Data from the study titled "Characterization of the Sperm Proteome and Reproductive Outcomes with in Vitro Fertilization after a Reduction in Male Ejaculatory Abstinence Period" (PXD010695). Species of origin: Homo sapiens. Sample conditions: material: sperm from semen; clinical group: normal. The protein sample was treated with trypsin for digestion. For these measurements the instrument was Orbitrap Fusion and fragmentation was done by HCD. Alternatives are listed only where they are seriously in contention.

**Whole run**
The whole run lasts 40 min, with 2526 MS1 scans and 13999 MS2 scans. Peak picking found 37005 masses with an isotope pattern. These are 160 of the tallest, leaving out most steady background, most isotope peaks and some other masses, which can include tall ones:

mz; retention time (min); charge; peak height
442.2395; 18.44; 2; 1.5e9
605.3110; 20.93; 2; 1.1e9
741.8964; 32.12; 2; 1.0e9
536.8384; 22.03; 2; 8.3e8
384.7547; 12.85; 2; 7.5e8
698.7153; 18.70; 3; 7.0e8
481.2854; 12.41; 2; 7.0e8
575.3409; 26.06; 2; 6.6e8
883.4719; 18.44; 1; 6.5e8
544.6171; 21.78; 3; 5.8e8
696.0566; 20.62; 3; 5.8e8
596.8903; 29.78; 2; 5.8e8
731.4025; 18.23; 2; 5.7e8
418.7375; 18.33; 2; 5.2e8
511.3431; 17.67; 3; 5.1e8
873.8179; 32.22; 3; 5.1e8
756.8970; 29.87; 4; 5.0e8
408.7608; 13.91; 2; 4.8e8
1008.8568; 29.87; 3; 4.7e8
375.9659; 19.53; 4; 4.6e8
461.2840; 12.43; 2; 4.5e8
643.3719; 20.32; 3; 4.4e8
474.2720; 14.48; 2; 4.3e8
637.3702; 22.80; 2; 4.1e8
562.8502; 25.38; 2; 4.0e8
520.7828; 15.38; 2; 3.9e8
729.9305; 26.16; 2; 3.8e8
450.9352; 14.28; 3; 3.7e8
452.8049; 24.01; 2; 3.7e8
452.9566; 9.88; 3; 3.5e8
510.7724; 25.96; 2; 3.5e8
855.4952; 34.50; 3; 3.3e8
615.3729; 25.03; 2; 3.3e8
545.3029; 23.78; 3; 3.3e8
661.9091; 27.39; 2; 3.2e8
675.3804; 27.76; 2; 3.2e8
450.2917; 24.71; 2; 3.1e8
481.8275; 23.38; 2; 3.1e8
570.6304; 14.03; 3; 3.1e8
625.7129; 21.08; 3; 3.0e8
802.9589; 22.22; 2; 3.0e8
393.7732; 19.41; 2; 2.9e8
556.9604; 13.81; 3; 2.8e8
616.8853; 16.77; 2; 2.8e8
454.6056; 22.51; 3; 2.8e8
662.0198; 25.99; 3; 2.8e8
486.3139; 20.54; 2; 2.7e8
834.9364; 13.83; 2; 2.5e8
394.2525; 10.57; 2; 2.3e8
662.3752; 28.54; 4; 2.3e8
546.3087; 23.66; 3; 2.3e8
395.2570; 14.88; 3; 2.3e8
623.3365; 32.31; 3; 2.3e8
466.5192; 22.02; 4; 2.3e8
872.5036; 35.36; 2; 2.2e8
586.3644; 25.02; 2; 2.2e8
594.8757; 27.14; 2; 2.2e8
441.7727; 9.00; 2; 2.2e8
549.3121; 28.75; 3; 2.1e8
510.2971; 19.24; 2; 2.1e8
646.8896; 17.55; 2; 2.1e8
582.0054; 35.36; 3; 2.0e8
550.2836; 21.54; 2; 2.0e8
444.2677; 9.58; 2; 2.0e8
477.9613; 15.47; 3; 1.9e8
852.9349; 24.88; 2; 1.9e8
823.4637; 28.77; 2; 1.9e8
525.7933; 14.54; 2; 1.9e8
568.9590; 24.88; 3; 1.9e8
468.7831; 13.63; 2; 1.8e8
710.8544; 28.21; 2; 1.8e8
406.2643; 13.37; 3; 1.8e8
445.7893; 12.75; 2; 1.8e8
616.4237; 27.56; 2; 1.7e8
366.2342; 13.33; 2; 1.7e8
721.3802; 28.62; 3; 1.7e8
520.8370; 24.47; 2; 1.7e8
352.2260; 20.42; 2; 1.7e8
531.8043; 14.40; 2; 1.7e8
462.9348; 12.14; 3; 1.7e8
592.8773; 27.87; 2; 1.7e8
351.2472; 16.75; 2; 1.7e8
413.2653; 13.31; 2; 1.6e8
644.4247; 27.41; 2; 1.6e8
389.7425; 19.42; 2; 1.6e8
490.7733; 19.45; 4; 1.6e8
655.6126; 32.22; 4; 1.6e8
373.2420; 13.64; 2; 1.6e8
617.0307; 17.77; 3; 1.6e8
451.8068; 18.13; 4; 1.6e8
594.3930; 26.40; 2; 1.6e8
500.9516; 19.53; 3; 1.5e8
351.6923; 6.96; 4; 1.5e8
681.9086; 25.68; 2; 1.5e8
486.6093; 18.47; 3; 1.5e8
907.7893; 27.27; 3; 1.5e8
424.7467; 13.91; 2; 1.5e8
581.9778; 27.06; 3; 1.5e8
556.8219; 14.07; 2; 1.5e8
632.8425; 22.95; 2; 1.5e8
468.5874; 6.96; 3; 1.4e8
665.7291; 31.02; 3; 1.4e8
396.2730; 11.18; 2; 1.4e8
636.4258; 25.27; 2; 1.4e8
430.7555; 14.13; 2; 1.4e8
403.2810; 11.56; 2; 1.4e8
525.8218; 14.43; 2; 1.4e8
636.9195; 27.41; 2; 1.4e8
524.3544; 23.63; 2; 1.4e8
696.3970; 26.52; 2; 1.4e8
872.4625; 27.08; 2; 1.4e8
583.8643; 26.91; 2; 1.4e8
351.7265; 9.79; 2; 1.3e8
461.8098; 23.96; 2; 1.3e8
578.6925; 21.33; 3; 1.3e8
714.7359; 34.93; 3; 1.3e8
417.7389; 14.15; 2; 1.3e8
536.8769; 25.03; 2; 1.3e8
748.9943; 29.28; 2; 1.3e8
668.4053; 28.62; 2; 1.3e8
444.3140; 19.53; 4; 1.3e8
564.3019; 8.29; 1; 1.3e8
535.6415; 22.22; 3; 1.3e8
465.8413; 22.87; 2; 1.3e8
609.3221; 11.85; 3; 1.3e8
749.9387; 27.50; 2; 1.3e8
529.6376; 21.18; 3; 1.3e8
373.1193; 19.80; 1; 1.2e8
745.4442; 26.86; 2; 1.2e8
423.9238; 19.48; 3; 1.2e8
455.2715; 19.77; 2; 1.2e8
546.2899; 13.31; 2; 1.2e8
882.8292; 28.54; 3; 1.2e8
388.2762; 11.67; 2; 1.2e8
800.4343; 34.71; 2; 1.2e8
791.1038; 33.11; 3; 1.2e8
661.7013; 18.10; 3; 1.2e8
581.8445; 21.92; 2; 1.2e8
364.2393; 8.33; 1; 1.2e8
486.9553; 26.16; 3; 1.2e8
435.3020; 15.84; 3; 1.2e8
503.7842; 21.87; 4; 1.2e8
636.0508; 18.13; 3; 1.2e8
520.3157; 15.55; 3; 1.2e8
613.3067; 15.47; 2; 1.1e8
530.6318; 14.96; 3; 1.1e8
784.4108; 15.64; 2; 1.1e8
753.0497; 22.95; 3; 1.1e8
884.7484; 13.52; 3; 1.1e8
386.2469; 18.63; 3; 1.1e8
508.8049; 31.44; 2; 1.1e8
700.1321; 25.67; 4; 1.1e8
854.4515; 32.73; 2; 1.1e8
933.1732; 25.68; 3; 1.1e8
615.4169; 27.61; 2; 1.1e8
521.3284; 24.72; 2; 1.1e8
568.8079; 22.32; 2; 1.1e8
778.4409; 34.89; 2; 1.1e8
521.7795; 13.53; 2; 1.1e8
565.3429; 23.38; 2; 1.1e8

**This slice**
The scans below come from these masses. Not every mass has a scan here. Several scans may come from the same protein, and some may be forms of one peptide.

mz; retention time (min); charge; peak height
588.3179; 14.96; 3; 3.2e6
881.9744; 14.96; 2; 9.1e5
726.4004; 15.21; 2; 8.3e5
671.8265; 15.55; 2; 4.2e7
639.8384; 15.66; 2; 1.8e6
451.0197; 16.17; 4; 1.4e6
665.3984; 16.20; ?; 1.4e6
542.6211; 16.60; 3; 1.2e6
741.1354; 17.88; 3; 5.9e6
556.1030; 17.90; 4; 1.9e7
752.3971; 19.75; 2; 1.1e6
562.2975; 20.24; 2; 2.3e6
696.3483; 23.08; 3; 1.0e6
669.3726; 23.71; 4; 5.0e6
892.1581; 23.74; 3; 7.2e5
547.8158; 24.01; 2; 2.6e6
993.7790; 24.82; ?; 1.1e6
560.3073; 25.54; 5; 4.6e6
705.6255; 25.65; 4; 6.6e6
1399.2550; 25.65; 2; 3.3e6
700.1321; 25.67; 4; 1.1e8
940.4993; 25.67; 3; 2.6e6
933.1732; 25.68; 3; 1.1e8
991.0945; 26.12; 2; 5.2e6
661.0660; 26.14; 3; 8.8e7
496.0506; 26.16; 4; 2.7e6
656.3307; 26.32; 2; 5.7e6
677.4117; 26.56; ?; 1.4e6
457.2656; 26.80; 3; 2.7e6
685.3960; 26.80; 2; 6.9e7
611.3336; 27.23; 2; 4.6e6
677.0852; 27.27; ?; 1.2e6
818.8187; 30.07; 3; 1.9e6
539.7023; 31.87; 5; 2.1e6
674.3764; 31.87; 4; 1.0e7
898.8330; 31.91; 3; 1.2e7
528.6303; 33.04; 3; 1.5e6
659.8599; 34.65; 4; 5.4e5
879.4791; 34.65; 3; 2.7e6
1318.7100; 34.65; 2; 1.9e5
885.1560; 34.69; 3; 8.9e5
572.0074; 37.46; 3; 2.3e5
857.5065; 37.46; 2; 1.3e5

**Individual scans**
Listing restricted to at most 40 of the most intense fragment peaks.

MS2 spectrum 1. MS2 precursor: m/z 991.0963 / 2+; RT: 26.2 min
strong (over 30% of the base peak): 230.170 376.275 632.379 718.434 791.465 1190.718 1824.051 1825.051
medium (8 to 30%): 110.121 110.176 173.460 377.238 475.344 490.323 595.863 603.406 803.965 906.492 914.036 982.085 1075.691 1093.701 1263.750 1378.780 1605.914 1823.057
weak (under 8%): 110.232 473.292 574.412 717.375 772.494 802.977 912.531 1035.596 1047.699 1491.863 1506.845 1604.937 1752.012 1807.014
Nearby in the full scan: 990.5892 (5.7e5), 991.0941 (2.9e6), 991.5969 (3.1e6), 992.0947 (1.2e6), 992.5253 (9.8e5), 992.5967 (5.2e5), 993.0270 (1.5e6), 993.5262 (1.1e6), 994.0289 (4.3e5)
Labelled peaks: 230.170 = whole tag | 376.275 = y1 | 377.238 = b1 | 473.292 = internal DK[TMT6plex] | 475.344 = y2 | 490.323 = b2 | 574.412 = y3 | 595.863 = b6++ | 603.406 = b3 | 632.379 = y7++ | 718.434 = b4 | 791.465 = y5 | 802.977 = y10++ | 906.492 = y6 | 982.085 = p-H2O++ | 1047.699 = a5 | 1075.691 = b5 | 1190.718 = b6 | 1263.750 = y7 | 1378.780 = y8 | 1491.863 = y9 | 1506.845 = b9 | 1604.937 = y10 | 1605.914 = b10
Candidate peptides:
  [TMT6plex]-FLIDK[TMT6plex]N[Deamidated]GC[Carbamidomethyl]VVK[TMT6plex], probability 99%
Protein: Phospholipid hydroperoxide glutathione peroxidase GPX4 (GPX4, P36969)

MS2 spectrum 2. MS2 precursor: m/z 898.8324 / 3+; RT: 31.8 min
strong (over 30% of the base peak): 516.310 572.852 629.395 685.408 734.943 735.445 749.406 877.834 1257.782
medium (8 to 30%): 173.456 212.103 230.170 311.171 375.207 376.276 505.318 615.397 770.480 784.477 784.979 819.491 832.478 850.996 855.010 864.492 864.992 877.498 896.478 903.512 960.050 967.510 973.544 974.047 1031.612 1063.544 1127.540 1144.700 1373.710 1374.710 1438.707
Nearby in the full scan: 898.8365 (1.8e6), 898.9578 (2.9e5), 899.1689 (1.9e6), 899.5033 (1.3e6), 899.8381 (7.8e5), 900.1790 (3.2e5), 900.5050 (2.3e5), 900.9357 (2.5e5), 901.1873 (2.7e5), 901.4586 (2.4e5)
Labelled peaks: 212.103 = internal PN | 230.170 = whole tag | 311.171 = internal PNV | 375.207 = y4++ | 376.276 = y1 | 505.318 = y2 | 516.310 = b5++ | 572.852 = b6++ | 629.395 = b7++ | 685.408 = y4-CH4SO | 734.943 = b9++ | 735.445 = b9++ 13C | 749.406 = y4 | 784.477 = b10++ | 784.979 = b10++ 13C | 832.478 = y5-CH4SO | 864.492 = b11++ | 864.992 = b11++ 13C | 877.498 = p-CH4SO+++ | 877.834 = p-CH4SO+++ 13C | 896.478 = y5 | 903.512 = y6-CH4SO | 967.510 = y6 | 973.544 = b13++ | 974.047 = b13++ 13C | 1031.612 = b5 | 1063.544 = y7-CH4SO | 1127.540 = y7 | 1144.700 = b6 | 1257.782 = b7 | 1373.710 = y10-CH4SO | 1374.710 = y10-CH4SO 13C
Candidate peptides:
  [TMT6plex]-DTIK[TMT6plex]DLLPNVC[Carbamidomethyl]AFPM[Oxidation]EK[TMT6plex], probability 99%
Protein: Kunitz-type protease inhibitor 3 (SPINT3, P49223)

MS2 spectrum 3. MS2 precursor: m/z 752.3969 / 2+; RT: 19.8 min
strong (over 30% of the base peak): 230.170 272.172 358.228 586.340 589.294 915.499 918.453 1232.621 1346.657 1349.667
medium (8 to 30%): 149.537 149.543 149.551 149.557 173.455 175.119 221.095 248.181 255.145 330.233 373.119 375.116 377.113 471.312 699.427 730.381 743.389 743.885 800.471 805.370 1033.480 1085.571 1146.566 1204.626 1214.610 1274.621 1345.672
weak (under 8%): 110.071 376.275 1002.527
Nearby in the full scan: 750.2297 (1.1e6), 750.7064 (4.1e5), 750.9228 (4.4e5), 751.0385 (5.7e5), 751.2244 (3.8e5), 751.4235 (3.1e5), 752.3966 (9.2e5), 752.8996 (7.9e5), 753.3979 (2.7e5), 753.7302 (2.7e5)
Labelled peaks: 175.119 = y1 | 230.170 = whole tag | 255.145 = y2-NH3 | 272.172 = y2 | 330.233 = a1 | 358.228 = b1 | 471.312 = b2 | 586.340 = b3 | 589.294 = y5 | 699.427 = b4 | 743.389 = p-H2O++ | 743.885 = p-NH3++ | 800.471 = b5 | 805.370 = y7 | 915.499 = b6 | 918.453 = y8 | 1002.527 = b7 | 1033.480 = y9 | 1085.571 = b8-H2O | 1146.566 = y10 | 1204.626 = a9 | 1214.610 = b9-H2O | 1232.621 = b9
Candidate peptides:
  [TMT6plex]-QLDITDSTEPR, probability 99%
Protein: EF-hand calcium-binding domain-containing protein 5 (EFCAB5, A4FU69)

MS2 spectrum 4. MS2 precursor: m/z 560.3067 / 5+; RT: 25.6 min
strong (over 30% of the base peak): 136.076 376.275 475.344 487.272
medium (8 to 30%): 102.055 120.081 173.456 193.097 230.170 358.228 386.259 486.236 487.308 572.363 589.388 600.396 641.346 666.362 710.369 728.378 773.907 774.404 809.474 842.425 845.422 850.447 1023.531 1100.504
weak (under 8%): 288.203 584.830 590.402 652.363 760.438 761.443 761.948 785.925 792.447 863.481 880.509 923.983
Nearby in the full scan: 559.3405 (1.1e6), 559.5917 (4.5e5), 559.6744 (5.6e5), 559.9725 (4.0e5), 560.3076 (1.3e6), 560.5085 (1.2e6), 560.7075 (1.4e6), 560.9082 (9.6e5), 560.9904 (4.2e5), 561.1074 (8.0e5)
Labelled peaks: 102.055 = imm. E | 120.081 = imm. F | 136.076 = imm. Y | 230.170 = whole tag | 358.228 = b1 | 376.275 = y1 | 475.344 = y2 | 487.272 = b2 | 487.308 = internal K[TMT6plex]E | 572.363 = y3-NH3 | 589.388 = y3 | 600.396 = internal EIK[TMT6plex] | 641.346 = b4 | 710.369 = b5-H2O | 728.378 = b5 | 785.925 = b10++ | 792.447 = y5-NH3 | 809.474 = y5 | 842.425 = b6 | 850.447 = b11++ | 863.481 = y6-NH3 | 880.509 = y6 | 923.983 = b12++ | 1023.531 = b15++ | 1100.504 = b8
Candidate peptides:
  [TMT6plex]-QEPGSNEEIK[TMT6plex]EFAAGYNVK[TMT6plex], probability 99%
Protein: Phospholipid hydroperoxide glutathione peroxidase GPX4 (GPX4, P36969)

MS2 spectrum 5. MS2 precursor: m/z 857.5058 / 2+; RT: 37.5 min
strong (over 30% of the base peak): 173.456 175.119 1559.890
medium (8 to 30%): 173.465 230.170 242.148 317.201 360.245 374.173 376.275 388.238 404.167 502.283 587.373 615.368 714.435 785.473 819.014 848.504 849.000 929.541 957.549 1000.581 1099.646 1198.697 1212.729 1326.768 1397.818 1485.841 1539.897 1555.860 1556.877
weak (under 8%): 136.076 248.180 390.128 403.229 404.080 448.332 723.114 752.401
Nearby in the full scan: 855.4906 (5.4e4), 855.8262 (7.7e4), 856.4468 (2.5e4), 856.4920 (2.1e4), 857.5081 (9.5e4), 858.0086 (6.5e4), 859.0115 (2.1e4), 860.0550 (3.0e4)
Labelled peaks: 175.119 = y1 | 230.170 = whole tag | 242.148 = internal VAA | 317.201 = b1 | 360.245 = a2 | 388.238 = b2 | 403.229 = y3 | 502.283 = b3 | 587.373 = a4 | 615.368 = b4 | 714.435 = b5 | 785.473 = b6 | 848.504 = p-H2O++ | 849.000 = p-NH3++ | 929.541 = y9 | 957.549 = b8 | 1000.581 = y10 | 1099.646 = y11 | 1198.697 = b11 | 1212.729 = y12 | 1326.768 = y13 | 1397.818 = y14 | 1539.897 = b14
Candidate peptides:
  [TMT6plex]-SANLVAATLGAILN[Deamidated]R, probability 99%
Protein: Hexokinase-1 (HK1, P19367)

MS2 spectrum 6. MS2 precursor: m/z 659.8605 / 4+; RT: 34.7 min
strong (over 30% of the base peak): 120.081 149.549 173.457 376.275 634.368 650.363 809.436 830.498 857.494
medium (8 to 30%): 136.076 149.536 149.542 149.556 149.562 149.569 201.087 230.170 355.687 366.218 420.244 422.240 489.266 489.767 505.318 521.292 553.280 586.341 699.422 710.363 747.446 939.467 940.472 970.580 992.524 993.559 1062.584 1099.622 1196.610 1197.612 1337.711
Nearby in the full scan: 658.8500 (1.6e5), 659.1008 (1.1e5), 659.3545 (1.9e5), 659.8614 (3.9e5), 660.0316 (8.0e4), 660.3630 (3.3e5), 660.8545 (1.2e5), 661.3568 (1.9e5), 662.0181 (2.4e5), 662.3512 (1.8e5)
Labelled peaks: 136.076 = imm. Y | 230.170 = whole tag | 376.275 = y1 | 422.240 = internal PPIN | 505.318 = y2 | 521.292 = b2 | 553.280 = internal PPINM | 650.363 = y9++ | 747.446 = y4 | 830.498 = b5 | 992.524 = y6 | 993.559 = b6 | 1337.711 = b9
Candidate peptides:
  [TMT6plex]-YQLPVYC[Carbamidomethyl]LAPPINMIEEK[TMT6plex], probability 99%
Protein: Ubiquitin domain-containing protein 2 (UBTD2, Q8WUN7)
Likely co-fragmented peptide: [TMT6plex]-HVEDVPAFQALGSLNDLQFFR [z=4] - 710.363 = b4 | 809.436 = b5 | 939.467 = y7 | 1196.610 = y10

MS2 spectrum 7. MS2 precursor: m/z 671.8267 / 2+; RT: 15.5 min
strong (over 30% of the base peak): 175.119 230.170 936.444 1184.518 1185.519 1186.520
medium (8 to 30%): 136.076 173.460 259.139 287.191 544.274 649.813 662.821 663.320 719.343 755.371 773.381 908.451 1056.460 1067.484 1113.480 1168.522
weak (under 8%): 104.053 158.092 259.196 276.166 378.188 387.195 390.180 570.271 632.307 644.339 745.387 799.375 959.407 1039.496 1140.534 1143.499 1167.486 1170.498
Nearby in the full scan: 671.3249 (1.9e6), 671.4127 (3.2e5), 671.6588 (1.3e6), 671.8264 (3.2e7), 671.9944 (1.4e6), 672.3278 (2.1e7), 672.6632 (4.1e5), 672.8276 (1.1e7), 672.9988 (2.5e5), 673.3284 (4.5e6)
Labelled peaks: 104.053 = imm. M | 136.076 = imm. Y | 158.092 = y1-NH3 | 175.119 = y1 | 230.170 = whole tag | 259.139 = y2-NH3 | 259.196 = a1 | 276.166 = y2 | 287.191 = b1 | 390.180 = y3-NH3 | 544.274 = b3 | 570.271 = y4 | 662.821 = p-H2O++ | 663.320 = p-H2O++ 13C | 745.387 = a5 | 755.371 = b5-H2O | 773.381 = b5 | 799.375 = y6 | 908.451 = a6 | 936.444 = b6 | 959.407 = y7 | 1039.496 = a7 | 1056.460 = y8 | 1067.484 = b7 | 1140.534 = a8 | 1168.522 = b8
Candidate peptides:
  [TMT6plex]-GPC[Carbamidomethyl]QTYMTR, probability 99%
Protein: Kunitz-type protease inhibitor 3 (SPINT3, P49223)

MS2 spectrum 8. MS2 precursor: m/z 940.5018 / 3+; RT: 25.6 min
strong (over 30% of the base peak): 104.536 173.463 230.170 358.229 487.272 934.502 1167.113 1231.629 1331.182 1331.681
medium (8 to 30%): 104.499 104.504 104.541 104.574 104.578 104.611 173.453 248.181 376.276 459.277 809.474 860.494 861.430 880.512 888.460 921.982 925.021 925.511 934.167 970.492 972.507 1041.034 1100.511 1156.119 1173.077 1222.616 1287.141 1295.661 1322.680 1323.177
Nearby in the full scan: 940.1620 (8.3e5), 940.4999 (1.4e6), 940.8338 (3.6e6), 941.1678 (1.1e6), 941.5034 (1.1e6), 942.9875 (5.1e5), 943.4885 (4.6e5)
Relative to scan 4, this peptide measures about 21.99 Da heavier. Recurring here: that scan's b1, b2, b8, y1, y5 and y6. Moved by the same mass, divided by the ion's charge: that scan's b11++ to 861.430.
Labelled peaks: 230.170 = whole tag | 358.229 = b1 | 376.276 = y1 | 459.277 = a2 | 487.272 = b2 | 809.474 = y5 | 860.494 = y11++ | 861.430 = b11++ | 880.512 = y6 | 925.021 = y12++ | 934.502 = p-H2O+++ | 970.492 = b13++ | 1100.511 = b8 | 1167.113 = y17++ | 1173.077 = b17++ | 1222.616 = b18++ | 1231.629 = y18++
Candidate peptides:
  [TMT6plex]-QEPGSNEEIK[TMT6plex]EFAAGYNVK[TMT6plex] with a sodium ion in place of a proton (+21.982 Da); the site is not settled, probability 90%
Protein: Phospholipid hydroperoxide glutathione peroxidase GPX4 (GPX4, P36969)

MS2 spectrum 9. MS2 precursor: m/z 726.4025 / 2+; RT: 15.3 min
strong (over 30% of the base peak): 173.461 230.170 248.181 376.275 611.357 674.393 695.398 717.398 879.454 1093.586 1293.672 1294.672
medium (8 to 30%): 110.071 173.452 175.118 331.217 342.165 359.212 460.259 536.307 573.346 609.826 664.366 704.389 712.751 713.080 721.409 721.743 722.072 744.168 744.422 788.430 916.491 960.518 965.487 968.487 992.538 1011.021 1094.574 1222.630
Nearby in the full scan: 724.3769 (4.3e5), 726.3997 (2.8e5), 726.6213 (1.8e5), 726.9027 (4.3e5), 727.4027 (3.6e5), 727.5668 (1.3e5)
Labelled peaks: 230.170 = whole tag | 331.217 = a1 | 359.212 = b1 | 376.275 = y1 | 460.259 = b2 | 536.307 = y2 | 573.346 = b3 | 664.366 = y3 | 717.398 = b5 | 788.430 = b6 | 879.454 = y6 | 916.491 = b7 | 992.538 = y7 | 1093.586 = y8
Candidate peptides:
  [TMT6plex]-ETIGSAQC[Carbamidomethyl]K[TMT6plex], probability 99%
Protein: Pericentriolar material 1 protein (PCM1, Q15154)

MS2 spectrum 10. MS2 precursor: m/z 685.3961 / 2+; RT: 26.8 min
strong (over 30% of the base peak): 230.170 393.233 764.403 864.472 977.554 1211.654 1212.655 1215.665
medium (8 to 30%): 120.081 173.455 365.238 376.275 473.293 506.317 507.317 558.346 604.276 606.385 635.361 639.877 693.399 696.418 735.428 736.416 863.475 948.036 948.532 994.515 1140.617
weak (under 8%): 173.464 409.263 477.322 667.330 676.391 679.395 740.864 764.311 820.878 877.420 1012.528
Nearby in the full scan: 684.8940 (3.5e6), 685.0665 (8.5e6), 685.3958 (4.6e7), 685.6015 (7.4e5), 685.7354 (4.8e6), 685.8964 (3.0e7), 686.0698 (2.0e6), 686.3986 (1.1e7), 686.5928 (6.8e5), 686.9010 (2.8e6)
Labelled peaks: 230.170 = whole tag | 365.238 = a1 | 376.275 = y1 | 393.233 = b1 | 506.317 = b2 | 507.317 = y2 | 606.385 = y3 | 635.361 = b3 | 676.391 = p-H2O++ | 735.428 = y4 | 764.403 = b4 | 863.475 = b5 | 864.472 = y5 | 977.554 = y6 | 994.515 = b6
Candidate peptides:
  [TMT6plex]-YLEEVMK[TMT6plex], probability 99%
Protein: Phosphoacetylglucosamine mutase (PGM3, O95394)

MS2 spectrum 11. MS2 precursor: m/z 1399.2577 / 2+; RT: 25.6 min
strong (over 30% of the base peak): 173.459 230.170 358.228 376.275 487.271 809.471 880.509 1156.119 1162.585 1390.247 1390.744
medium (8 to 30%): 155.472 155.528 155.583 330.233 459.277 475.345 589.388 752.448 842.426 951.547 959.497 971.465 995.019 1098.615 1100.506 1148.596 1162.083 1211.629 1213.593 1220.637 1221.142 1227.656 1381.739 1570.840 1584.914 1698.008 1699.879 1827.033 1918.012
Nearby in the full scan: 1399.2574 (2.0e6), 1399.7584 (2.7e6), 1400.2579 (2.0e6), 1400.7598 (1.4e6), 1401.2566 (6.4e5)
Same neutral mass as scan 4, in a different charge state and at about the same time. The peaks in common include scan 4's b2, b6, b8, y1, y2, y3, y5 and y6.
Labelled peaks: 230.170 = whole tag | 330.233 = a1 | 358.228 = b1 | 376.275 = y1 | 459.277 = a2 | 475.345 = y2 | 487.271 = b2 | 589.388 = y3 | 752.448 = y4 | 809.471 = y5 | 842.426 = b6 | 880.509 = y6 | 951.547 = y7 | 959.497 = b13++ | 971.465 = b7 | 995.019 = b14++ | 1098.615 = y8 | 1100.506 = b8 | 1156.119 = y17++ | 1162.083 = b17++ | 1162.585 = b17++ 13C | 1211.629 = b18++ | 1213.593 = b9 | 1220.637 = y18++ | 1221.142 = y18++ 13C | 1227.656 = y9 | 1390.247 = p-H2O++ | 1390.744 = p-NH3++ | 1570.840 = b10 | 1584.914 = y10 | 1698.008 = y11 | 1699.879 = b11 | 1827.033 = y12 | 1918.012 = b13
Candidate peptides:
  [TMT6plex]-QEPGSNEEIK[TMT6plex]EFAAGYNVK[TMT6plex], probability 99%
Protein: Phospholipid hydroperoxide glutathione peroxidase GPX4 (GPX4, P36969)

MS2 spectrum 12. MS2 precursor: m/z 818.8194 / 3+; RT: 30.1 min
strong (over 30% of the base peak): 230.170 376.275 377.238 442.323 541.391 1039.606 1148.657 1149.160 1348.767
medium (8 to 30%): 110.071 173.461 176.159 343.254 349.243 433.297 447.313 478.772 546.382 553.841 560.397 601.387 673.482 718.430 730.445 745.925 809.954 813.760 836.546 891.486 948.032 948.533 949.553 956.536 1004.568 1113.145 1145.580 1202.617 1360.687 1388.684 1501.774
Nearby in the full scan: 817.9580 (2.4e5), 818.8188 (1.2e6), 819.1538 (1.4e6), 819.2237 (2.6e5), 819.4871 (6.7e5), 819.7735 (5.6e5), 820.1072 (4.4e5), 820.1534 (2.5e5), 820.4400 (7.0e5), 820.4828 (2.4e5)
Labelled peaks: 230.170 = whole tag | 349.243 = a1 | 376.275 = y1 | 377.238 = b1 | 447.313 = y2 | 553.841 = b6++ | 560.397 = y3 | 673.482 = y4 | 730.445 = internal PGFAK[TMT6plex] | 745.925 = b10++ | 809.954 = b11++ | 836.546 = y5 | 891.486 = b12++ | 948.032 = b13++ | 948.533 = b13++ 13C | 1004.568 = b14++ | 1039.606 = y15++ | 1348.767 = y10
Candidate peptides:
  [TMT6plex]-FPGFAK[TMT6plex]PGTEQYLLAK[TMT6plex], probability 99%
Protein: Sorting nexin-9 (SNX9, Q9Y5X1)

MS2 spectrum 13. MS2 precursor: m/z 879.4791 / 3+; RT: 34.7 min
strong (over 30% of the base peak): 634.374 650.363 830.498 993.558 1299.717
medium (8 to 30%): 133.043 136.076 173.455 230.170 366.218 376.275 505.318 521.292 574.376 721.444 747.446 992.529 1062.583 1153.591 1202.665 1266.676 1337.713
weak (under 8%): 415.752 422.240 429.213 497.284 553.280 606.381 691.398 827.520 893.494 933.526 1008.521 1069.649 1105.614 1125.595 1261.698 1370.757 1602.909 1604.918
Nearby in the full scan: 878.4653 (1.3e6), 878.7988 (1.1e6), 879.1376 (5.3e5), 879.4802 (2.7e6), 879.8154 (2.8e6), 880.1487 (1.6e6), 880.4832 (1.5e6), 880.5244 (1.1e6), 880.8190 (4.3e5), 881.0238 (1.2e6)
The same neutral mass as scan 6, at another charge and at about the same time. Shared peaks include scan 6's b5, b6, b9, y1, y2, y4, y6 and y9++.
Labelled peaks: 133.043 = imm. C(cam) | 136.076 = imm. Y | 230.170 = whole tag | 376.275 = y1 | 422.240 = internal PPIN | 505.318 = y2 | 521.292 = b2 | 553.280 = internal PPINM | 606.381 = a3 | 634.374 = b3 | 650.363 = y9++ | 747.446 = y4 | 830.498 = b5 | 992.529 = y6 | 993.558 = b6 | 1105.614 = y7 | 1125.595 = a7 | 1153.591 = b7 | 1202.665 = y8 | 1266.676 = b8 | 1299.717 = y9 | 1337.713 = b9 | 1370.757 = y10
Candidate peptides:
  [TMT6plex]-YQLPVYC[Carbamidomethyl]LAPPINMIEEK[TMT6plex], probability 99%
Protein: Ubiquitin domain-containing protein 2 (UBTD2, Q8WUN7)

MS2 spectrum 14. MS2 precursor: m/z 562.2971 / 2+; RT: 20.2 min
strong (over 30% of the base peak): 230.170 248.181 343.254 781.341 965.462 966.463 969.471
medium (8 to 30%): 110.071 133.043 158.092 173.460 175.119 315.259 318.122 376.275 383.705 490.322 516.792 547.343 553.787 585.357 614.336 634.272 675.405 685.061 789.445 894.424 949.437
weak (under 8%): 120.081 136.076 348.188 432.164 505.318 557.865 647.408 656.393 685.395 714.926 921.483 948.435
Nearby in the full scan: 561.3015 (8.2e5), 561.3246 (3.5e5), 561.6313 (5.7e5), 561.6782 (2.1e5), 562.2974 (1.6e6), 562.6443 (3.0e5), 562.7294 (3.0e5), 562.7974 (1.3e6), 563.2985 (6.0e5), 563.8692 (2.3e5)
Labelled peaks: 120.081 = imm. F | 133.043 = imm. C(cam) | 158.092 = y1-NH3 | 175.119 = y1 | 230.170 = whole tag | 315.259 = a1 | 318.122 = y2-NH3 | 343.254 = b1 | 432.164 = y3-NH3 | 490.322 = b2 | 547.343 = b3 | 553.787 = p-NH3++ | 634.272 = y5 | 647.408 = a4 | 675.405 = b4 | 781.341 = y6 | 789.445 = b5
Candidate peptides:
  [TMT6plex]-LFGQNC[Carbamidomethyl]R, probability 99%
Protein: Signal transducer and activator of transcription 2 (STAT2, P52630)

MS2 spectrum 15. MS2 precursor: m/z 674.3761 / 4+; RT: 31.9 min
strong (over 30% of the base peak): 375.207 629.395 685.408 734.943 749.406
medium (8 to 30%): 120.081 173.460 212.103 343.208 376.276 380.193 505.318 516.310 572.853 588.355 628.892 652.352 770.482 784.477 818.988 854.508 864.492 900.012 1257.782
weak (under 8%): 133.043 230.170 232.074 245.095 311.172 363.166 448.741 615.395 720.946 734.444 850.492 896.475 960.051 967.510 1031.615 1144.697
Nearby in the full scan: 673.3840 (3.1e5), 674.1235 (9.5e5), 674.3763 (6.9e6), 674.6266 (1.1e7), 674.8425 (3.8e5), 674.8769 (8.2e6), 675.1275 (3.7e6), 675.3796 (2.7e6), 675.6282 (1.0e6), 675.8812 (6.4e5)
The same neutral mass as scan 2, at another charge and at about the same time. The peaks in common include scan 2's b10++, b11++, y1, y2, y4, y4++, y5 and y6.
Labelled peaks: 120.081 = imm. F | 133.043 = imm. C(cam) | 212.103 = internal PN | 230.170 = whole tag | 232.074 = internal C[Carbamidomethyl]A | 245.095 = internal PM[Oxidation] | 311.172 = internal PNV | 343.208 = y4-CH4SO++ | 375.207 = y4++ | 376.276 = y1 | 448.741 = y5++ | 505.318 = y2 | 516.310 = b5++ | 572.853 = b6++ | 588.355 = y3-CH4SO | 629.395 = b7++ | 652.352 = y3 | 685.408 = y4-CH4SO | 734.943 = b9++ | 749.406 = y4 | 784.477 = b10++ | 864.492 = b11++ | 896.475 = y5 | 900.012 = b12++ | 967.510 = y6 | 1031.615 = b5 | 1144.697 = b6 | 1257.782 = b7
Candidate peptides:
  [TMT6plex]-DTIK[TMT6plex]DLLPNVC[Carbamidomethyl]AFPM[Oxidation]EK[TMT6plex], probability 99%
Protein: Kunitz-type protease inhibitor 3 (SPINT3, P49223)

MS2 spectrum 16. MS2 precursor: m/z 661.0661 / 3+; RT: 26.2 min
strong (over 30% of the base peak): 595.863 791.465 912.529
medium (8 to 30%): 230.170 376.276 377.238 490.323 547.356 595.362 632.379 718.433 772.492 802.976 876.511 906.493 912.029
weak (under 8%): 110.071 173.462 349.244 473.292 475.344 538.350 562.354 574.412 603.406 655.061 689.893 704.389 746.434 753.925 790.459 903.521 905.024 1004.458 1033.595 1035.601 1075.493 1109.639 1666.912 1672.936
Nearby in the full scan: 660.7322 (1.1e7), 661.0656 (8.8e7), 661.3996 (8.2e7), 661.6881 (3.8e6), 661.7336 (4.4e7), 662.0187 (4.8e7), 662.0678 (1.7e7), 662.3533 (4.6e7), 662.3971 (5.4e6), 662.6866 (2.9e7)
Same neutral mass as scan 1, at another charge and at about the same time. Shared peaks include scan 1's b6++, y1, y2, y3, y5, y6, y7++ and y10++.
Labelled peaks: 230.170 = whole tag | 349.244 = a1 | 376.276 = y1 | 377.238 = b1 | 473.292 = internal DK[TMT6plex] | 475.344 = y2 | 490.323 = b2 | 538.350 = b5++ | 574.412 = y3 | 595.863 = b6++ | 603.406 = b3 | 632.379 = y7++ | 655.061 = p-H2O+++ | 689.893 = y8++ | 704.389 = b8++ | 718.433 = b4 | 746.434 = y9++ | 753.925 = b9++ | 791.465 = y5 | 802.976 = y10++ | 906.493 = y6
Candidate peptides:
  [TMT6plex]-FLIDK[TMT6plex]N[Deamidated]GC[Carbamidomethyl]VVK[TMT6plex], probability 99%
Protein: Phospholipid hydroperoxide glutathione peroxidase GPX4 (GPX4, P36969)

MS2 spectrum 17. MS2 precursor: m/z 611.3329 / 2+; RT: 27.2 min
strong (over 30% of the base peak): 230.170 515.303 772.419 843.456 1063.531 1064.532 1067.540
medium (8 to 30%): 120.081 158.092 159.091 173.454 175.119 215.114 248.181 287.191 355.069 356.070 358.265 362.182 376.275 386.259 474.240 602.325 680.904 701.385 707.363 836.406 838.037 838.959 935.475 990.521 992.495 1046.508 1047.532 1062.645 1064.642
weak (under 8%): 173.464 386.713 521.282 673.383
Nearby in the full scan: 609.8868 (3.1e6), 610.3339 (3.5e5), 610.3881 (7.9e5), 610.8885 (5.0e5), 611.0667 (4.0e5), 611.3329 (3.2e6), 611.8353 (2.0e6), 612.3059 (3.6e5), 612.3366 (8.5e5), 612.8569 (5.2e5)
Labelled peaks: 120.081 = imm. F | 158.092 = y1-NH3 | 159.091 = imm. W | 175.119 = y1 | 215.114 = y2-NH3 | 230.170 = whole tag | 287.191 = b1 | 358.265 = a2 | 362.182 = y3-NH3 | 386.259 = b2 | 515.303 = b3 | 521.282 = y5 | 602.325 = p-H2O++ | 673.383 = a4 | 701.385 = b4 | 707.363 = y6 | 772.419 = b5 | 836.406 = y7 | 843.456 = b6 | 935.475 = y8 | 990.521 = b7
Candidate peptides:
  [TMT6plex]-GVEWAAFGR, probability 99%
Protein: Elongator complex protein 2 (ELP2, Q6IA86)

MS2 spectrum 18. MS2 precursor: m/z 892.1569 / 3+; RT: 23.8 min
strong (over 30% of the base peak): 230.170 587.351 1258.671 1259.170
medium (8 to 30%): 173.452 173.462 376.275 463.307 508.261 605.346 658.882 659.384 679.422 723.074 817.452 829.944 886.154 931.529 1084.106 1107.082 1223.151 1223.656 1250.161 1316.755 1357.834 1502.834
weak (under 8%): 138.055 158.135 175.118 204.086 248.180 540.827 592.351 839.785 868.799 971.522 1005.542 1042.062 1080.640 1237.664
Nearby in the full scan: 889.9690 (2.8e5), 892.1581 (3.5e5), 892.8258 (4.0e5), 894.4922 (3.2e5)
Labelled peaks: 230.170 = whole tag | 376.275 = y1 | 463.307 = y2 | 508.261 = b2 | 540.827 = y5++ | 592.351 = y3 | 605.346 = y6++ | 723.074 = y12+++ | 886.154 = p-H2O+++ | 1042.062 = b11++ | 1080.640 = y5 | 1084.106 = y12++ | 1237.664 = b6
Candidate peptides:
  [TMT6plex]-YDGK[TMT6plex]WEVEEMK[TMT6plex]ESK[TMT6plex], probability 99%
Protein: Calnexin (CANX, P27824)

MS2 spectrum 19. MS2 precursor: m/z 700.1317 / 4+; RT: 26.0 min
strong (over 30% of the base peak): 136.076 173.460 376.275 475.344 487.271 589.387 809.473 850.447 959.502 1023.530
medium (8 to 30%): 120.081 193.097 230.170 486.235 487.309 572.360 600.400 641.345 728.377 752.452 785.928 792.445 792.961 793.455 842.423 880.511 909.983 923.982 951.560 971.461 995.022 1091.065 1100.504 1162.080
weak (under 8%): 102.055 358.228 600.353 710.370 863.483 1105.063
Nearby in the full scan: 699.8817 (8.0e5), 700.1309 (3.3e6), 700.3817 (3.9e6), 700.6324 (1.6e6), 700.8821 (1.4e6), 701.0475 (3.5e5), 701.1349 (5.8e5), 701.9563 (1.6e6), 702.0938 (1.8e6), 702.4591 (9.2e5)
The same neutral mass as scan 4, at another charge and at about the same time. Shared peaks include scan 4's b11++, b12++, b15++, y1, y2, y3, y5 and y6.
Labelled peaks: 102.055 = imm. E | 120.081 = imm. F | 136.076 = imm. Y | 230.170 = whole tag | 358.228 = b1 | 376.275 = y1 | 475.344 = y2 | 487.271 = b2 | 487.309 = internal K[TMT6plex]E | 572.360 = y3-NH3 | 589.387 = y3 | 641.345 = b4 | 710.370 = b5-H2O | 728.377 = b5 | 752.452 = y4 | 785.928 = b10++ | 792.445 = y5-NH3 | 792.961 = y10++ | 809.473 = y5 | 842.423 = b6 | 850.447 = b11++ | 863.483 = y6-NH3 | 880.511 = y6 | 923.982 = b12++ | 959.502 = b13++ | 971.461 = b7 | 995.022 = b14++ | 1023.530 = b15++ | 1100.504 = b8 | 1105.063 = b16++ | 1162.080 = b17++
Candidate peptides:
  [TMT6plex]-QEPGSNEEIK[TMT6plex]EFAAGYNVK[TMT6plex], probability 99%
Protein: Phospholipid hydroperoxide glutathione peroxidase GPX4 (GPX4, P36969)

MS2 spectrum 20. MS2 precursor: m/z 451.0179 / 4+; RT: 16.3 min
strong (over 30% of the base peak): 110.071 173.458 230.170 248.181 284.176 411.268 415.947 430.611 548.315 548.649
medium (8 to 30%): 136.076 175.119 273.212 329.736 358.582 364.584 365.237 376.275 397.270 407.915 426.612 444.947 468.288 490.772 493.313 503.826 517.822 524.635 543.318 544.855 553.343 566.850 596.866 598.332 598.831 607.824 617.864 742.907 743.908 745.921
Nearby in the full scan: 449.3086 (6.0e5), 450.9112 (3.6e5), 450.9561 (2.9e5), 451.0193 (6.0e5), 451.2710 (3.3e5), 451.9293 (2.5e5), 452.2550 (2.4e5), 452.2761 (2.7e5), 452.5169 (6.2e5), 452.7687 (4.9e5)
Labelled peaks: 136.076 = imm. Y | 230.170 = whole tag | 376.275 = y1 | 411.268 = b3++ | 490.772 = y6++ | 607.824 = y8++
Candidate peptides:
  [TMT6plex]-K[TMT6plex]YAM[Oxidation]EQSIK[TMT6plex], probability 90%
Protein: Poly(U)-binding-splicing factor PUF60 (PUF60, Q9UHX1)

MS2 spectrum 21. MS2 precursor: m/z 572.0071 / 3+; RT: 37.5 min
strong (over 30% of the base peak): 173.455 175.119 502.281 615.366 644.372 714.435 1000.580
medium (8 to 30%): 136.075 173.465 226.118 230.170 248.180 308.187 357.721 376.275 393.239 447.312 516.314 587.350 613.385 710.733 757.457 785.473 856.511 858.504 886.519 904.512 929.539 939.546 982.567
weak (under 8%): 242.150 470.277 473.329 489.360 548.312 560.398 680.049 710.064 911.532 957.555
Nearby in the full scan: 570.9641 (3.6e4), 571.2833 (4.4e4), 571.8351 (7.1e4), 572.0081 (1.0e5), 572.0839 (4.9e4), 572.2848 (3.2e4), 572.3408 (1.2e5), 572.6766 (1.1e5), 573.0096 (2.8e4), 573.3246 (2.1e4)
Same neutral mass as scan 5, at another charge and at about the same time. Shared peaks include scan 5's b3, b4, b5, b6, b8, y1, y9 and y10.
Labelled peaks: 175.119 = y1 | 230.170 = whole tag | 242.150 = internal VAA | 502.281 = b3 | 516.314 = y4 | 587.350 = y5 | 615.366 = b4 | 644.372 = y6 | 714.435 = b5 | 757.457 = y7 | 785.473 = b6 | 856.511 = b7 | 858.504 = y8 | 911.532 = y9-H2O | 929.539 = y9 | 939.546 = b8-H2O | 957.555 = b8 | 982.567 = y10-H2O | 1000.580 = y10
Candidate peptides:
  [TMT6plex]-SANLVAATLGAILN[Deamidated]R, probability 98%
Protein: Hexokinase-1 (HK1, P19367)

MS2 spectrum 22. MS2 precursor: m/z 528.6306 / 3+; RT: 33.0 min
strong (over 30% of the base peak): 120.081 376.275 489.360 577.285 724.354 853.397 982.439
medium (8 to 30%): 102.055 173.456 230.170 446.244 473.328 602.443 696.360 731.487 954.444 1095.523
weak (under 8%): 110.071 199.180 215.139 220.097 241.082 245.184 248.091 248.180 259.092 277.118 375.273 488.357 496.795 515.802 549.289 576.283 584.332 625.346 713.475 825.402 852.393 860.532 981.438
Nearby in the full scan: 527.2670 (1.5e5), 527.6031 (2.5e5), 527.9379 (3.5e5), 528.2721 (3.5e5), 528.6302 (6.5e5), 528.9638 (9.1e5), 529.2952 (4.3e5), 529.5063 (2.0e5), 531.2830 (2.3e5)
Labelled peaks: 102.055 = imm. E | 120.081 = imm. F | 230.170 = whole tag | 241.082 = internal EE-H2O | 245.184 = y2++ | 259.092 = internal EE | 277.118 = internal FE | 376.275 = y1 | 446.244 = b2 | 489.360 = y2 | 549.289 = a3 | 577.285 = b3 | 602.443 = y3 | 696.360 = a4 | 713.475 = y4-H2O | 724.354 = b4 | 731.487 = y4 | 825.402 = a5 | 853.397 = b5 | 860.532 = y5 | 954.444 = a6 | 982.439 = b6 | 1095.523 = b7
Candidate peptides:
  [TMT6plex]-SEMFEELLK[TMT6plex], probability 99%
Protein: EF-hand calcium-binding domain-containing protein 5 (EFCAB5, A4FU69)

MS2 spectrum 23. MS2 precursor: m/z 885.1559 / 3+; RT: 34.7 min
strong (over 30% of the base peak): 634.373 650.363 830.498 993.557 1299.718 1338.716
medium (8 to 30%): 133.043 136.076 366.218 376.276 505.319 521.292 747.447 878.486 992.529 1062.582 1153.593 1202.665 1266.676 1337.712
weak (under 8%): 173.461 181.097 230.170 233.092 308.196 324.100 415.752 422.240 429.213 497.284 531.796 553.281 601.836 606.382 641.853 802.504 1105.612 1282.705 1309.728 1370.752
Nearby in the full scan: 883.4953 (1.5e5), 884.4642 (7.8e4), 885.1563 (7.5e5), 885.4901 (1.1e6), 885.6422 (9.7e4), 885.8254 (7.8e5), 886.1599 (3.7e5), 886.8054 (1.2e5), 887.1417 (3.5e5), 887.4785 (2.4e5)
Labelled peaks: 133.043 = imm. C(cam) | 136.076 = imm. Y | 230.170 = whole tag | 324.100 = internal YC[Carbamidomethyl] | 376.276 = y1 | 505.319 = y2 | 521.292 = b2 | 601.836 = y8++ | 606.382 = a3 | 634.373 = b3 | 747.447 = y4 | 802.504 = a5 | 830.498 = b5 | 878.486 = y5 | 992.529 = y6 | 993.557 = b6 | 1105.612 = y7 | 1153.593 = b7 | 1202.665 = y8 | 1266.676 = b8 | 1337.712 = b9 | 1338.716 = b9 13C
Candidate peptides:
  [TMT6plex]-YQLPVYC[Carbamidomethyl]LAP[Oxidation]PINMIEEK[TMT6plex] selected as M+1, probability 90%
Protein: Ubiquitin domain-containing protein 2 (UBTD2, Q8WUN7)

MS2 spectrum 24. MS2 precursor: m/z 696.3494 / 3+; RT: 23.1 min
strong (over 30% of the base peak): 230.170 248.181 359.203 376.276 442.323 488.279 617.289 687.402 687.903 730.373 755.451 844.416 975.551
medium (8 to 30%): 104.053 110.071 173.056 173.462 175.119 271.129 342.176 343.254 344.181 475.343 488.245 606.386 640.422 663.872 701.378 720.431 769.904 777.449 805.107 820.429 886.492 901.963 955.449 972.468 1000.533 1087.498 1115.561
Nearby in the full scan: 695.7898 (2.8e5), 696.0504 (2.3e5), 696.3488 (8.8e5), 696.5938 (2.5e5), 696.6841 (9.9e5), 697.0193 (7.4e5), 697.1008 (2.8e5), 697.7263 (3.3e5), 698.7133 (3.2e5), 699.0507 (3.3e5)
Labelled peaks: 104.053 = imm. M | 175.119 = y1 | 230.170 = whole tag | 342.176 = y3-NH3 | 343.254 = b1 | 359.203 = y3 | 442.323 = b2 | 488.245 = y4 | 617.289 = y5 | 640.422 = b4 | 730.373 = y6 | 755.451 = b5 | 844.416 = y7 | 886.492 = b6 | 955.449 = y8-NH3 | 972.468 = y8 | 1000.533 = b7 | 1087.498 = y9 | 1115.561 = b8
Candidate peptides:
  [TMT6plex]-IVPTDMNDQNLEEPSR, probability 99%
Protein: Alpha-1,2-mannosyltransferase ALG9 (ALG9, Q9H6U8)

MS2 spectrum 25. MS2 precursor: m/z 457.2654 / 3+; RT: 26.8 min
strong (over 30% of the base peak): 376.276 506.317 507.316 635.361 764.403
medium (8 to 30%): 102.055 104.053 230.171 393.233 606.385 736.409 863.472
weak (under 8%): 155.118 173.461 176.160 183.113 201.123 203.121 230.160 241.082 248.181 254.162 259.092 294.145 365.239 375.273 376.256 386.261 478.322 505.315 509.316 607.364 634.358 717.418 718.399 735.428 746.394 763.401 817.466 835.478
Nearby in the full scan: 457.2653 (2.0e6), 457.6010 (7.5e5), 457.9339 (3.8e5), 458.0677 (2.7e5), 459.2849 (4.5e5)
Same neutral mass as scan 10, in a different charge state and at about the same time. Shared peaks include that scan's b2, b3, b4, b5, y1, y2, y3 and y4.
Labelled peaks: 102.055 = imm. E | 104.053 = imm. M | 230.171 = whole tag | 241.082 = internal EE-H2O | 254.162 = y2++ | 259.092 = internal EE | 365.239 = a1 | 376.276 = y1 | 393.233 = b1 | 478.322 = a2 | 506.317 = b2 | 507.316 = y2 | 606.385 = y3 | 607.364 = a3 | 635.361 = b3 | 717.418 = y4-H2O | 718.399 = y4-NH3 | 735.428 = y4 | 736.409 = a4 | 746.394 = b4-H2O | 764.403 = b4 | 835.478 = a5 | 863.472 = b5
Candidate peptides:
  [TMT6plex]-YLEEVMK[TMT6plex], probability 99%
Protein: Phosphoacetylglucosamine mutase (PGM3, O95394)

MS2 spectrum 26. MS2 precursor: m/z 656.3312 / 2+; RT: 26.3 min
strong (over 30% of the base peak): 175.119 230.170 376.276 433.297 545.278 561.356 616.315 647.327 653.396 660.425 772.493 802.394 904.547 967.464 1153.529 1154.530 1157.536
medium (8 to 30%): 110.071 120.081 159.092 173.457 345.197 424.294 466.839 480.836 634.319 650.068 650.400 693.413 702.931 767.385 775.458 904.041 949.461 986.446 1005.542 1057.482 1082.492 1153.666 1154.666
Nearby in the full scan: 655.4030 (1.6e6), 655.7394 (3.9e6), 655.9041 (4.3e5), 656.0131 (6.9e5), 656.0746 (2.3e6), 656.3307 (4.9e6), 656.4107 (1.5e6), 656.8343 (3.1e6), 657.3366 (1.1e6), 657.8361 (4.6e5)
Labelled peaks: 120.081 = imm. F | 159.092 = imm. W | 175.119 = y1 | 230.170 = whole tag | 345.197 = b1 | 545.278 = b3 | 616.315 = b4 | 647.327 = p-H2O++ | 767.385 = y6 | 802.394 = b5 | 949.461 = b6 | 967.464 = y8
Candidate peptides:
  [TMT6plex]-DAEAWFTSR, probability 99%
Protein: Keratin, type I cytoskeletal 19 (KRT19, P08727) (or a close relative)

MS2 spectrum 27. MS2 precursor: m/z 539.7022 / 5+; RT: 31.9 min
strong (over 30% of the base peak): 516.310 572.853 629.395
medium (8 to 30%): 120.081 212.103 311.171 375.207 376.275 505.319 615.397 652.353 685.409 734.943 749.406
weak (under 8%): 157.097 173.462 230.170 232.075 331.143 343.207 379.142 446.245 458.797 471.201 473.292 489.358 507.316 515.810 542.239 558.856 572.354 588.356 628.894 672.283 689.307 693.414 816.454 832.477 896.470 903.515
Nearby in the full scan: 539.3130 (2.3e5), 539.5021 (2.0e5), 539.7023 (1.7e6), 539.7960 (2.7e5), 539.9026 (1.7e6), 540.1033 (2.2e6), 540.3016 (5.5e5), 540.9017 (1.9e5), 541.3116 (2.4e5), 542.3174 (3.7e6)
The same neutral mass as scan 15, in a different charge state and at about the same time. The peaks in common include that scan's b7++, b9++, y1, y2, y3, y4, y4++ and y5.
Labelled peaks: 120.081 = imm. F | 212.103 = internal PN | 230.170 = whole tag | 232.075 = internal C[Carbamidomethyl]A | 311.171 = internal PNV | 331.143 = internal VC[Carbamidomethyl]A | 343.207 = y4-CH4SO++ | 375.207 = y4++ | 376.275 = y1 | 379.142 = internal C[Carbamidomethyl]AF | 446.245 = b2 | 458.797 = b4++ | 471.201 = internal PNVC[Carbamidomethyl] | 473.292 = internal K[TMT6plex]D | 505.319 = y2 | 516.310 = b5++ | 542.239 = internal PNVC[Carbamidomethyl]A | 572.853 = b6++ | 588.356 = y3-CH4SO | 629.395 = b7++ | 652.353 = y3 | 685.409 = y4-CH4SO | 689.307 = internal PNVC[Carbamidomethyl]AF | 734.943 = b9++ | 749.406 = y4 | 832.477 = y5-CH4SO | 896.470 = y5 | 903.515 = y6-CH4SO
Candidate peptides:
  [TMT6plex]-DTIK[TMT6plex]DLLPNVC[Carbamidomethyl]AFPM[Oxidation]EK[TMT6plex], probability 99%
Protein: Kunitz-type protease inhibitor 3 (SPINT3, P49223)

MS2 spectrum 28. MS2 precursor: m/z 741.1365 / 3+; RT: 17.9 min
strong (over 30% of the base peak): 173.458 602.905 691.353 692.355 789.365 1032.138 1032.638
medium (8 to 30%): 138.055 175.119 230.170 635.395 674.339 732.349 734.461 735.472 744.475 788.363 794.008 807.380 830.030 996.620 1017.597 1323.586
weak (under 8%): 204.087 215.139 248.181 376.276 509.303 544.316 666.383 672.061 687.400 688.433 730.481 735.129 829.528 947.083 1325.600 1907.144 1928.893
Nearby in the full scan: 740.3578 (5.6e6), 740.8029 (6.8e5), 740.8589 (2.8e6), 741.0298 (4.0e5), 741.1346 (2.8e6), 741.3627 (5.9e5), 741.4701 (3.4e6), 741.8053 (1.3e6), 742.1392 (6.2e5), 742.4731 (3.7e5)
Labelled peaks: 230.170 = whole tag | 376.276 = y1 | 509.303 = b5++ | 602.905 = y7++ | 635.395 = y4 | 734.461 = y5 | 735.129 = p-H2O+++ | 744.475 = b7++ | 794.008 = b8++ | 829.528 = b9++ | 830.030 = b9++ 13C | 947.083 = y11++ | 1017.597 = b5
Candidate peptides:
  [TMT6plex]-VK[TMT6plex]ESDK[TMT6plex]LVATSK[TMT6plex], probability 99%
Protein: Sorting nexin-9 (SNX9, Q9Y5X1)

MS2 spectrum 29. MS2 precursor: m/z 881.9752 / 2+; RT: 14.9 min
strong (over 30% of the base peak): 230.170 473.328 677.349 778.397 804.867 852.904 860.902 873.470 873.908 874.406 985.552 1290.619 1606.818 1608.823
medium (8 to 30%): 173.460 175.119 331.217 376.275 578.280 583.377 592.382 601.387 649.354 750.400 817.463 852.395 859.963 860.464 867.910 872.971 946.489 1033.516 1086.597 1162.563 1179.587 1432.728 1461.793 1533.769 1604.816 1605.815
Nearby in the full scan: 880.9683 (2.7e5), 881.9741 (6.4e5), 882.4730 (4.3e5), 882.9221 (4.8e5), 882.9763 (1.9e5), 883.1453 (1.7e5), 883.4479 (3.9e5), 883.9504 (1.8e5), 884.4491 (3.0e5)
Labelled peaks: 230.170 = whole tag | 331.217 = b1 | 376.275 = y1 | 473.328 = y2 | 578.280 = b3 | 583.377 = y3-H2O | 601.387 = y3 | 649.354 = a4 | 677.349 = b4 | 750.400 = a5 | 778.397 = b5 | 817.463 = y5 | 872.971 = p-H2O++ | 873.470 = p-H2O++ 13C | 946.489 = b7 | 985.552 = y7 | 1033.516 = b8 | 1086.597 = y8 | 1162.563 = b9 | 1290.619 = b10 | 1432.728 = y11
Candidate peptides:
  [TMT6plex]-TSC[Carbamidomethyl]VTPASEQPK[TMT6plex], probability 99%
Protein: Ataxin-3-like protein (ATXN3L, Q9H3M9)

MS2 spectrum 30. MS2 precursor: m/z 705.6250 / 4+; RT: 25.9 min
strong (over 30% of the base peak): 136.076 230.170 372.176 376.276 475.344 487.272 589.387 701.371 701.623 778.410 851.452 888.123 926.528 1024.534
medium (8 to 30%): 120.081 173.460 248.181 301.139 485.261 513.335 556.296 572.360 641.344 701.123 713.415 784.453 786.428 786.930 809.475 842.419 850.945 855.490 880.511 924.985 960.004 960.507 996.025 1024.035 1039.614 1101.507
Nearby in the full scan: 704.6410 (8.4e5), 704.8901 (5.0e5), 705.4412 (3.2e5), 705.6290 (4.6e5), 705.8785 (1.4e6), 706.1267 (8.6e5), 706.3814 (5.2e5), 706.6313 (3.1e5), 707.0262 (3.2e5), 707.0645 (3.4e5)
Labelled peaks: 120.081 = imm. F | 136.076 = imm. Y | 230.170 = whole tag | 372.176 = internal EEI | 376.276 = y1 | 475.344 = y2 | 487.272 = b2 | 572.360 = y3-NH3 | 589.387 = y3 | 641.344 = b4 | 701.123 = p-H2O++++ | 701.371 = p-NH3++++ | 701.623 = p-NH3++++ 13C | 778.410 = y17+++ | 809.475 = y5 | 842.419 = b6 | 880.511 = y6
Candidate peptides:
  [TMT6plex]-QEPGSNEEIK[TMT6plex]EFAAGYNVK[TMT6plex] + a sodium ion in place of a proton (+21.982 Da) (site open), probability 40%
  something unlisted, probability 60%
Protein: Phospholipid hydroperoxide glutathione peroxidase GPX4 (GPX4, P36969), if the peptide is right

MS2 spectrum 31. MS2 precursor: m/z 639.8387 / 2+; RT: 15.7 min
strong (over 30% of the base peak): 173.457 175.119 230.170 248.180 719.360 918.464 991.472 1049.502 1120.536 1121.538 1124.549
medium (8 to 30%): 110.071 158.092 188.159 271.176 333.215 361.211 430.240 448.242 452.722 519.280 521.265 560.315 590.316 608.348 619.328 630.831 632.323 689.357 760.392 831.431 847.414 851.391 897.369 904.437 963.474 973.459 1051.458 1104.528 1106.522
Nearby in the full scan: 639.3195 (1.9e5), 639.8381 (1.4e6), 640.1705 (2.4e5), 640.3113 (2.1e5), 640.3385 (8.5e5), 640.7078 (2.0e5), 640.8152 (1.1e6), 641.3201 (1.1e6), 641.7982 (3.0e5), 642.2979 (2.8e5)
Labelled peaks: 158.092 = y1-NH3 | 175.119 = y1 | 230.170 = whole tag | 271.176 = y2-NH3 | 333.215 = a1 | 361.211 = b1 | 448.242 = b2 | 519.280 = b3 | 560.315 = y5 | 590.316 = b4 | 630.831 = p-H2O++ | 689.357 = y6 | 719.360 = b5 | 760.392 = y7 | 831.431 = y8 | 847.414 = b6 | 904.437 = b7 | 918.464 = y9 | 963.474 = a8 | 973.459 = b8-H2O | 991.472 = b8
Candidate peptides:
  [TMT6plex]-MSAAEQGSLR, probability 99%
Protein: EF-hand calcium-binding domain-containing protein 5 (EFCAB5, A4FU69)

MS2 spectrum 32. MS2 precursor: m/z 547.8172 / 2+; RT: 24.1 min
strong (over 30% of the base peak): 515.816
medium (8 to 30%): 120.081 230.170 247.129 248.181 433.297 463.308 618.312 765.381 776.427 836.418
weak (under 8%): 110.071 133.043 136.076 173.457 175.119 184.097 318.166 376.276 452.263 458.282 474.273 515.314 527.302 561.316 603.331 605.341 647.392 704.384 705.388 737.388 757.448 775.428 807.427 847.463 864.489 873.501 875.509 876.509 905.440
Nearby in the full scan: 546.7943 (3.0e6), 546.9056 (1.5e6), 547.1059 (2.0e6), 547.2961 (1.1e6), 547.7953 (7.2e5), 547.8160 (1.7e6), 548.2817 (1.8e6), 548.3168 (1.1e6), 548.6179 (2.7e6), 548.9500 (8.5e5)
Labelled peaks: 120.081 = imm. F | 175.119 = y1 | 230.170 = whole tag | 515.816 = p-CH4SO++ | 605.341 = y5 | 757.448 = b5-CH4SO
Candidate peptides:
  [TMT6plex]-M[Oxidation]LPSFVR, probability 90%
Protein: Hexokinase-1 (HK1, P19367)

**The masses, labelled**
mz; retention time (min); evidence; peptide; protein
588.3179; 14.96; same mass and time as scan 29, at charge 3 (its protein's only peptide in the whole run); [TMT6plex]-TSC[Carbamidomethyl]VTPASEQPK[TMT6plex]; ATXN3L (rests on one peptide)
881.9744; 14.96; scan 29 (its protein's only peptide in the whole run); [TMT6plex]-TSC[Carbamidomethyl]VTPASEQPK[TMT6plex]; ATXN3L (rests on one peptide)
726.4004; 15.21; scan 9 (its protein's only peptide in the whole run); [TMT6plex]-ETIGSAQC[Carbamidomethyl]K[TMT6plex]; PCM1 (rests on one peptide)
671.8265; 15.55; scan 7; [TMT6plex]-GPC[Carbamidomethyl]QTYMTR; SPINT3
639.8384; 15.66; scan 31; [TMT6plex]-MSAAEQGSLR; EFCAB5
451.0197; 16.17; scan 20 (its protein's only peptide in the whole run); [TMT6plex]-K[TMT6plex]YAM[Oxidation]EQSIK[TMT6plex]; PUF60 (rests on one peptide)
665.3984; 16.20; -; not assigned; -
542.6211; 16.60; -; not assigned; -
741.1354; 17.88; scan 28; [TMT6plex]-VK[TMT6plex]ESDK[TMT6plex]LVATSK[TMT6plex]; SNX9
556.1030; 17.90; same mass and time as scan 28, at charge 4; [TMT6plex]-VK[TMT6plex]ESDK[TMT6plex]LVATSK[TMT6plex]; SNX9
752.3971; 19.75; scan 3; [TMT6plex]-QLDITDSTEPR; EFCAB5
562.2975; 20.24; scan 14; [TMT6plex]-LFGQNC[Carbamidomethyl]R; STAT2
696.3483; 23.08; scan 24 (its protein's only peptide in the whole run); [TMT6plex]-IVPTDMNDQNLEEPSR; ALG9 (rests on one peptide)
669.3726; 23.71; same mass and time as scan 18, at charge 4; [TMT6plex]-YDGK[TMT6plex]WEVEEMK[TMT6plex]ESK[TMT6plex]; CANX
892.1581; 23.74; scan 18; [TMT6plex]-YDGK[TMT6plex]WEVEEMK[TMT6plex]ESK[TMT6plex]; CANX
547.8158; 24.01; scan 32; [TMT6plex]-M[Oxidation]LPSFVR; HK1
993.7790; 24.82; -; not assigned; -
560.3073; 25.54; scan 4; [TMT6plex]-QEPGSNEEIK[TMT6plex]EFAAGYNVK[TMT6plex]; GPX4
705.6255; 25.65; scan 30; [TMT6plex]-QEPGSNEEIK[TMT6plex]EFAAGYNVK[TMT6plex] and a sodium ion in place of a proton (+21.982 Da), position not fixed by the fragments (only a guess); GPX4, if the peptide is right
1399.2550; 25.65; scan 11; [TMT6plex]-QEPGSNEEIK[TMT6plex]EFAAGYNVK[TMT6plex]; GPX4
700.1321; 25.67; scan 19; [TMT6plex]-QEPGSNEEIK[TMT6plex]EFAAGYNVK[TMT6plex]; GPX4
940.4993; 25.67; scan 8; [TMT6plex]-QEPGSNEEIK[TMT6plex]EFAAGYNVK[TMT6plex] with a sodium ion in place of a proton (+21.982 Da); the site is not settled; GPX4
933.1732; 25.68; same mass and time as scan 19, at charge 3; [TMT6plex]-QEPGSNEEIK[TMT6plex]EFAAGYNVK[TMT6plex]; GPX4
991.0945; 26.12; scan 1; [TMT6plex]-FLIDK[TMT6plex]N[Deamidated]GC[Carbamidomethyl]VVK[TMT6plex]; GPX4
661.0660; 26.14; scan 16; [TMT6plex]-FLIDK[TMT6plex]N[Deamidated]GC[Carbamidomethyl]VVK[TMT6plex]; GPX4
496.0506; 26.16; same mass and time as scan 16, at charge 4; [TMT6plex]-FLIDK[TMT6plex]N[Deamidated]GC[Carbamidomethyl]VVK[TMT6plex]; GPX4
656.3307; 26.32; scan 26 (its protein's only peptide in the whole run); [TMT6plex]-DAEAWFTSR; KRT19 (or a close relative) (rests on one peptide)
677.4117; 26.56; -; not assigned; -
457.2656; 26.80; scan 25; [TMT6plex]-YLEEVMK[TMT6plex]; PGM3
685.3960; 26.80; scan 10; [TMT6plex]-YLEEVMK[TMT6plex]; PGM3
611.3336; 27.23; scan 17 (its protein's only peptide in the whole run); [TMT6plex]-GVEWAAFGR; ELP2 (rests on one peptide)
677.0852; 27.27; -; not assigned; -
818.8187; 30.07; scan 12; [TMT6plex]-FPGFAK[TMT6plex]PGTEQYLLAK[TMT6plex]; SNX9
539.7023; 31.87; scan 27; [TMT6plex]-DTIK[TMT6plex]DLLPNVC[Carbamidomethyl]AFPM[Oxidation]EK[TMT6plex]; SPINT3
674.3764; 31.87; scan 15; [TMT6plex]-DTIK[TMT6plex]DLLPNVC[Carbamidomethyl]AFPM[Oxidation]EK[TMT6plex]; SPINT3
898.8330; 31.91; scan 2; [TMT6plex]-DTIK[TMT6plex]DLLPNVC[Carbamidomethyl]AFPM[Oxidation]EK[TMT6plex]; SPINT3
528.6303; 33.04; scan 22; [TMT6plex]-SEMFEELLK[TMT6plex]; EFCAB5
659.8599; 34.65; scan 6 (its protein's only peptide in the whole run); [TMT6plex]-YQLPVYC[Carbamidomethyl]LAPPINMIEEK[TMT6plex]; UBTD2 (rests on one peptide)
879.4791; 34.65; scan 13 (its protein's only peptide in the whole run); [TMT6plex]-YQLPVYC[Carbamidomethyl]LAPPINMIEEK[TMT6plex]; UBTD2 (rests on one peptide)
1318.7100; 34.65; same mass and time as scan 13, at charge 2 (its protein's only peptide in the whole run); [TMT6plex]-YQLPVYC[Carbamidomethyl]LAPPINMIEEK[TMT6plex]; UBTD2 (rests on one peptide)
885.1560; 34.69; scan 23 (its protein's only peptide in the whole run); [TMT6plex]-YQLPVYC[Carbamidomethyl]LAP[Oxidation]PINMIEEK[TMT6plex] selected as M+1; UBTD2 (rests on one peptide)
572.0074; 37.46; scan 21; [TMT6plex]-SANLVAATLGAILN[Deamidated]R; HK1
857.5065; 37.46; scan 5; [TMT6plex]-SANLVAATLGAILN[Deamidated]R; HK1

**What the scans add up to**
- Scans 1, 4, 8, 11, 16 and 19: 2 peptides of Phospholipid hydroperoxide glutathione peroxidase GPX4 (GPX4, P36969). These scans cover residues 108-126 and 168-178 of its 197 residues. Scan 30 may belong here too.
- Scans 2, 7, 15 and 27: 2 peptides of Kunitz-type protease inhibitor 3 (SPINT3, P49223). These scans cover residues 26-51 of its 89 residues.
- Scans 3, 22 and 31: 3 peptides of EF-hand calcium-binding domain-containing protein 5 (EFCAB5, A4FU69). These scans cover residues 330-340, 359-367 and 631-640 of its 1503 residues.
- Scans 5, 21 and 32: 2 peptides of Hexokinase-1 (HK1, P19367). These scans cover residues 382-396 and 511-517 of its 917 residues.
- Scans 12 and 28: 2 peptides of Sorting nexin-9 (SNX9, Q9Y5X1). These scans cover residues 208-223 and 517-528 of its 595 residues.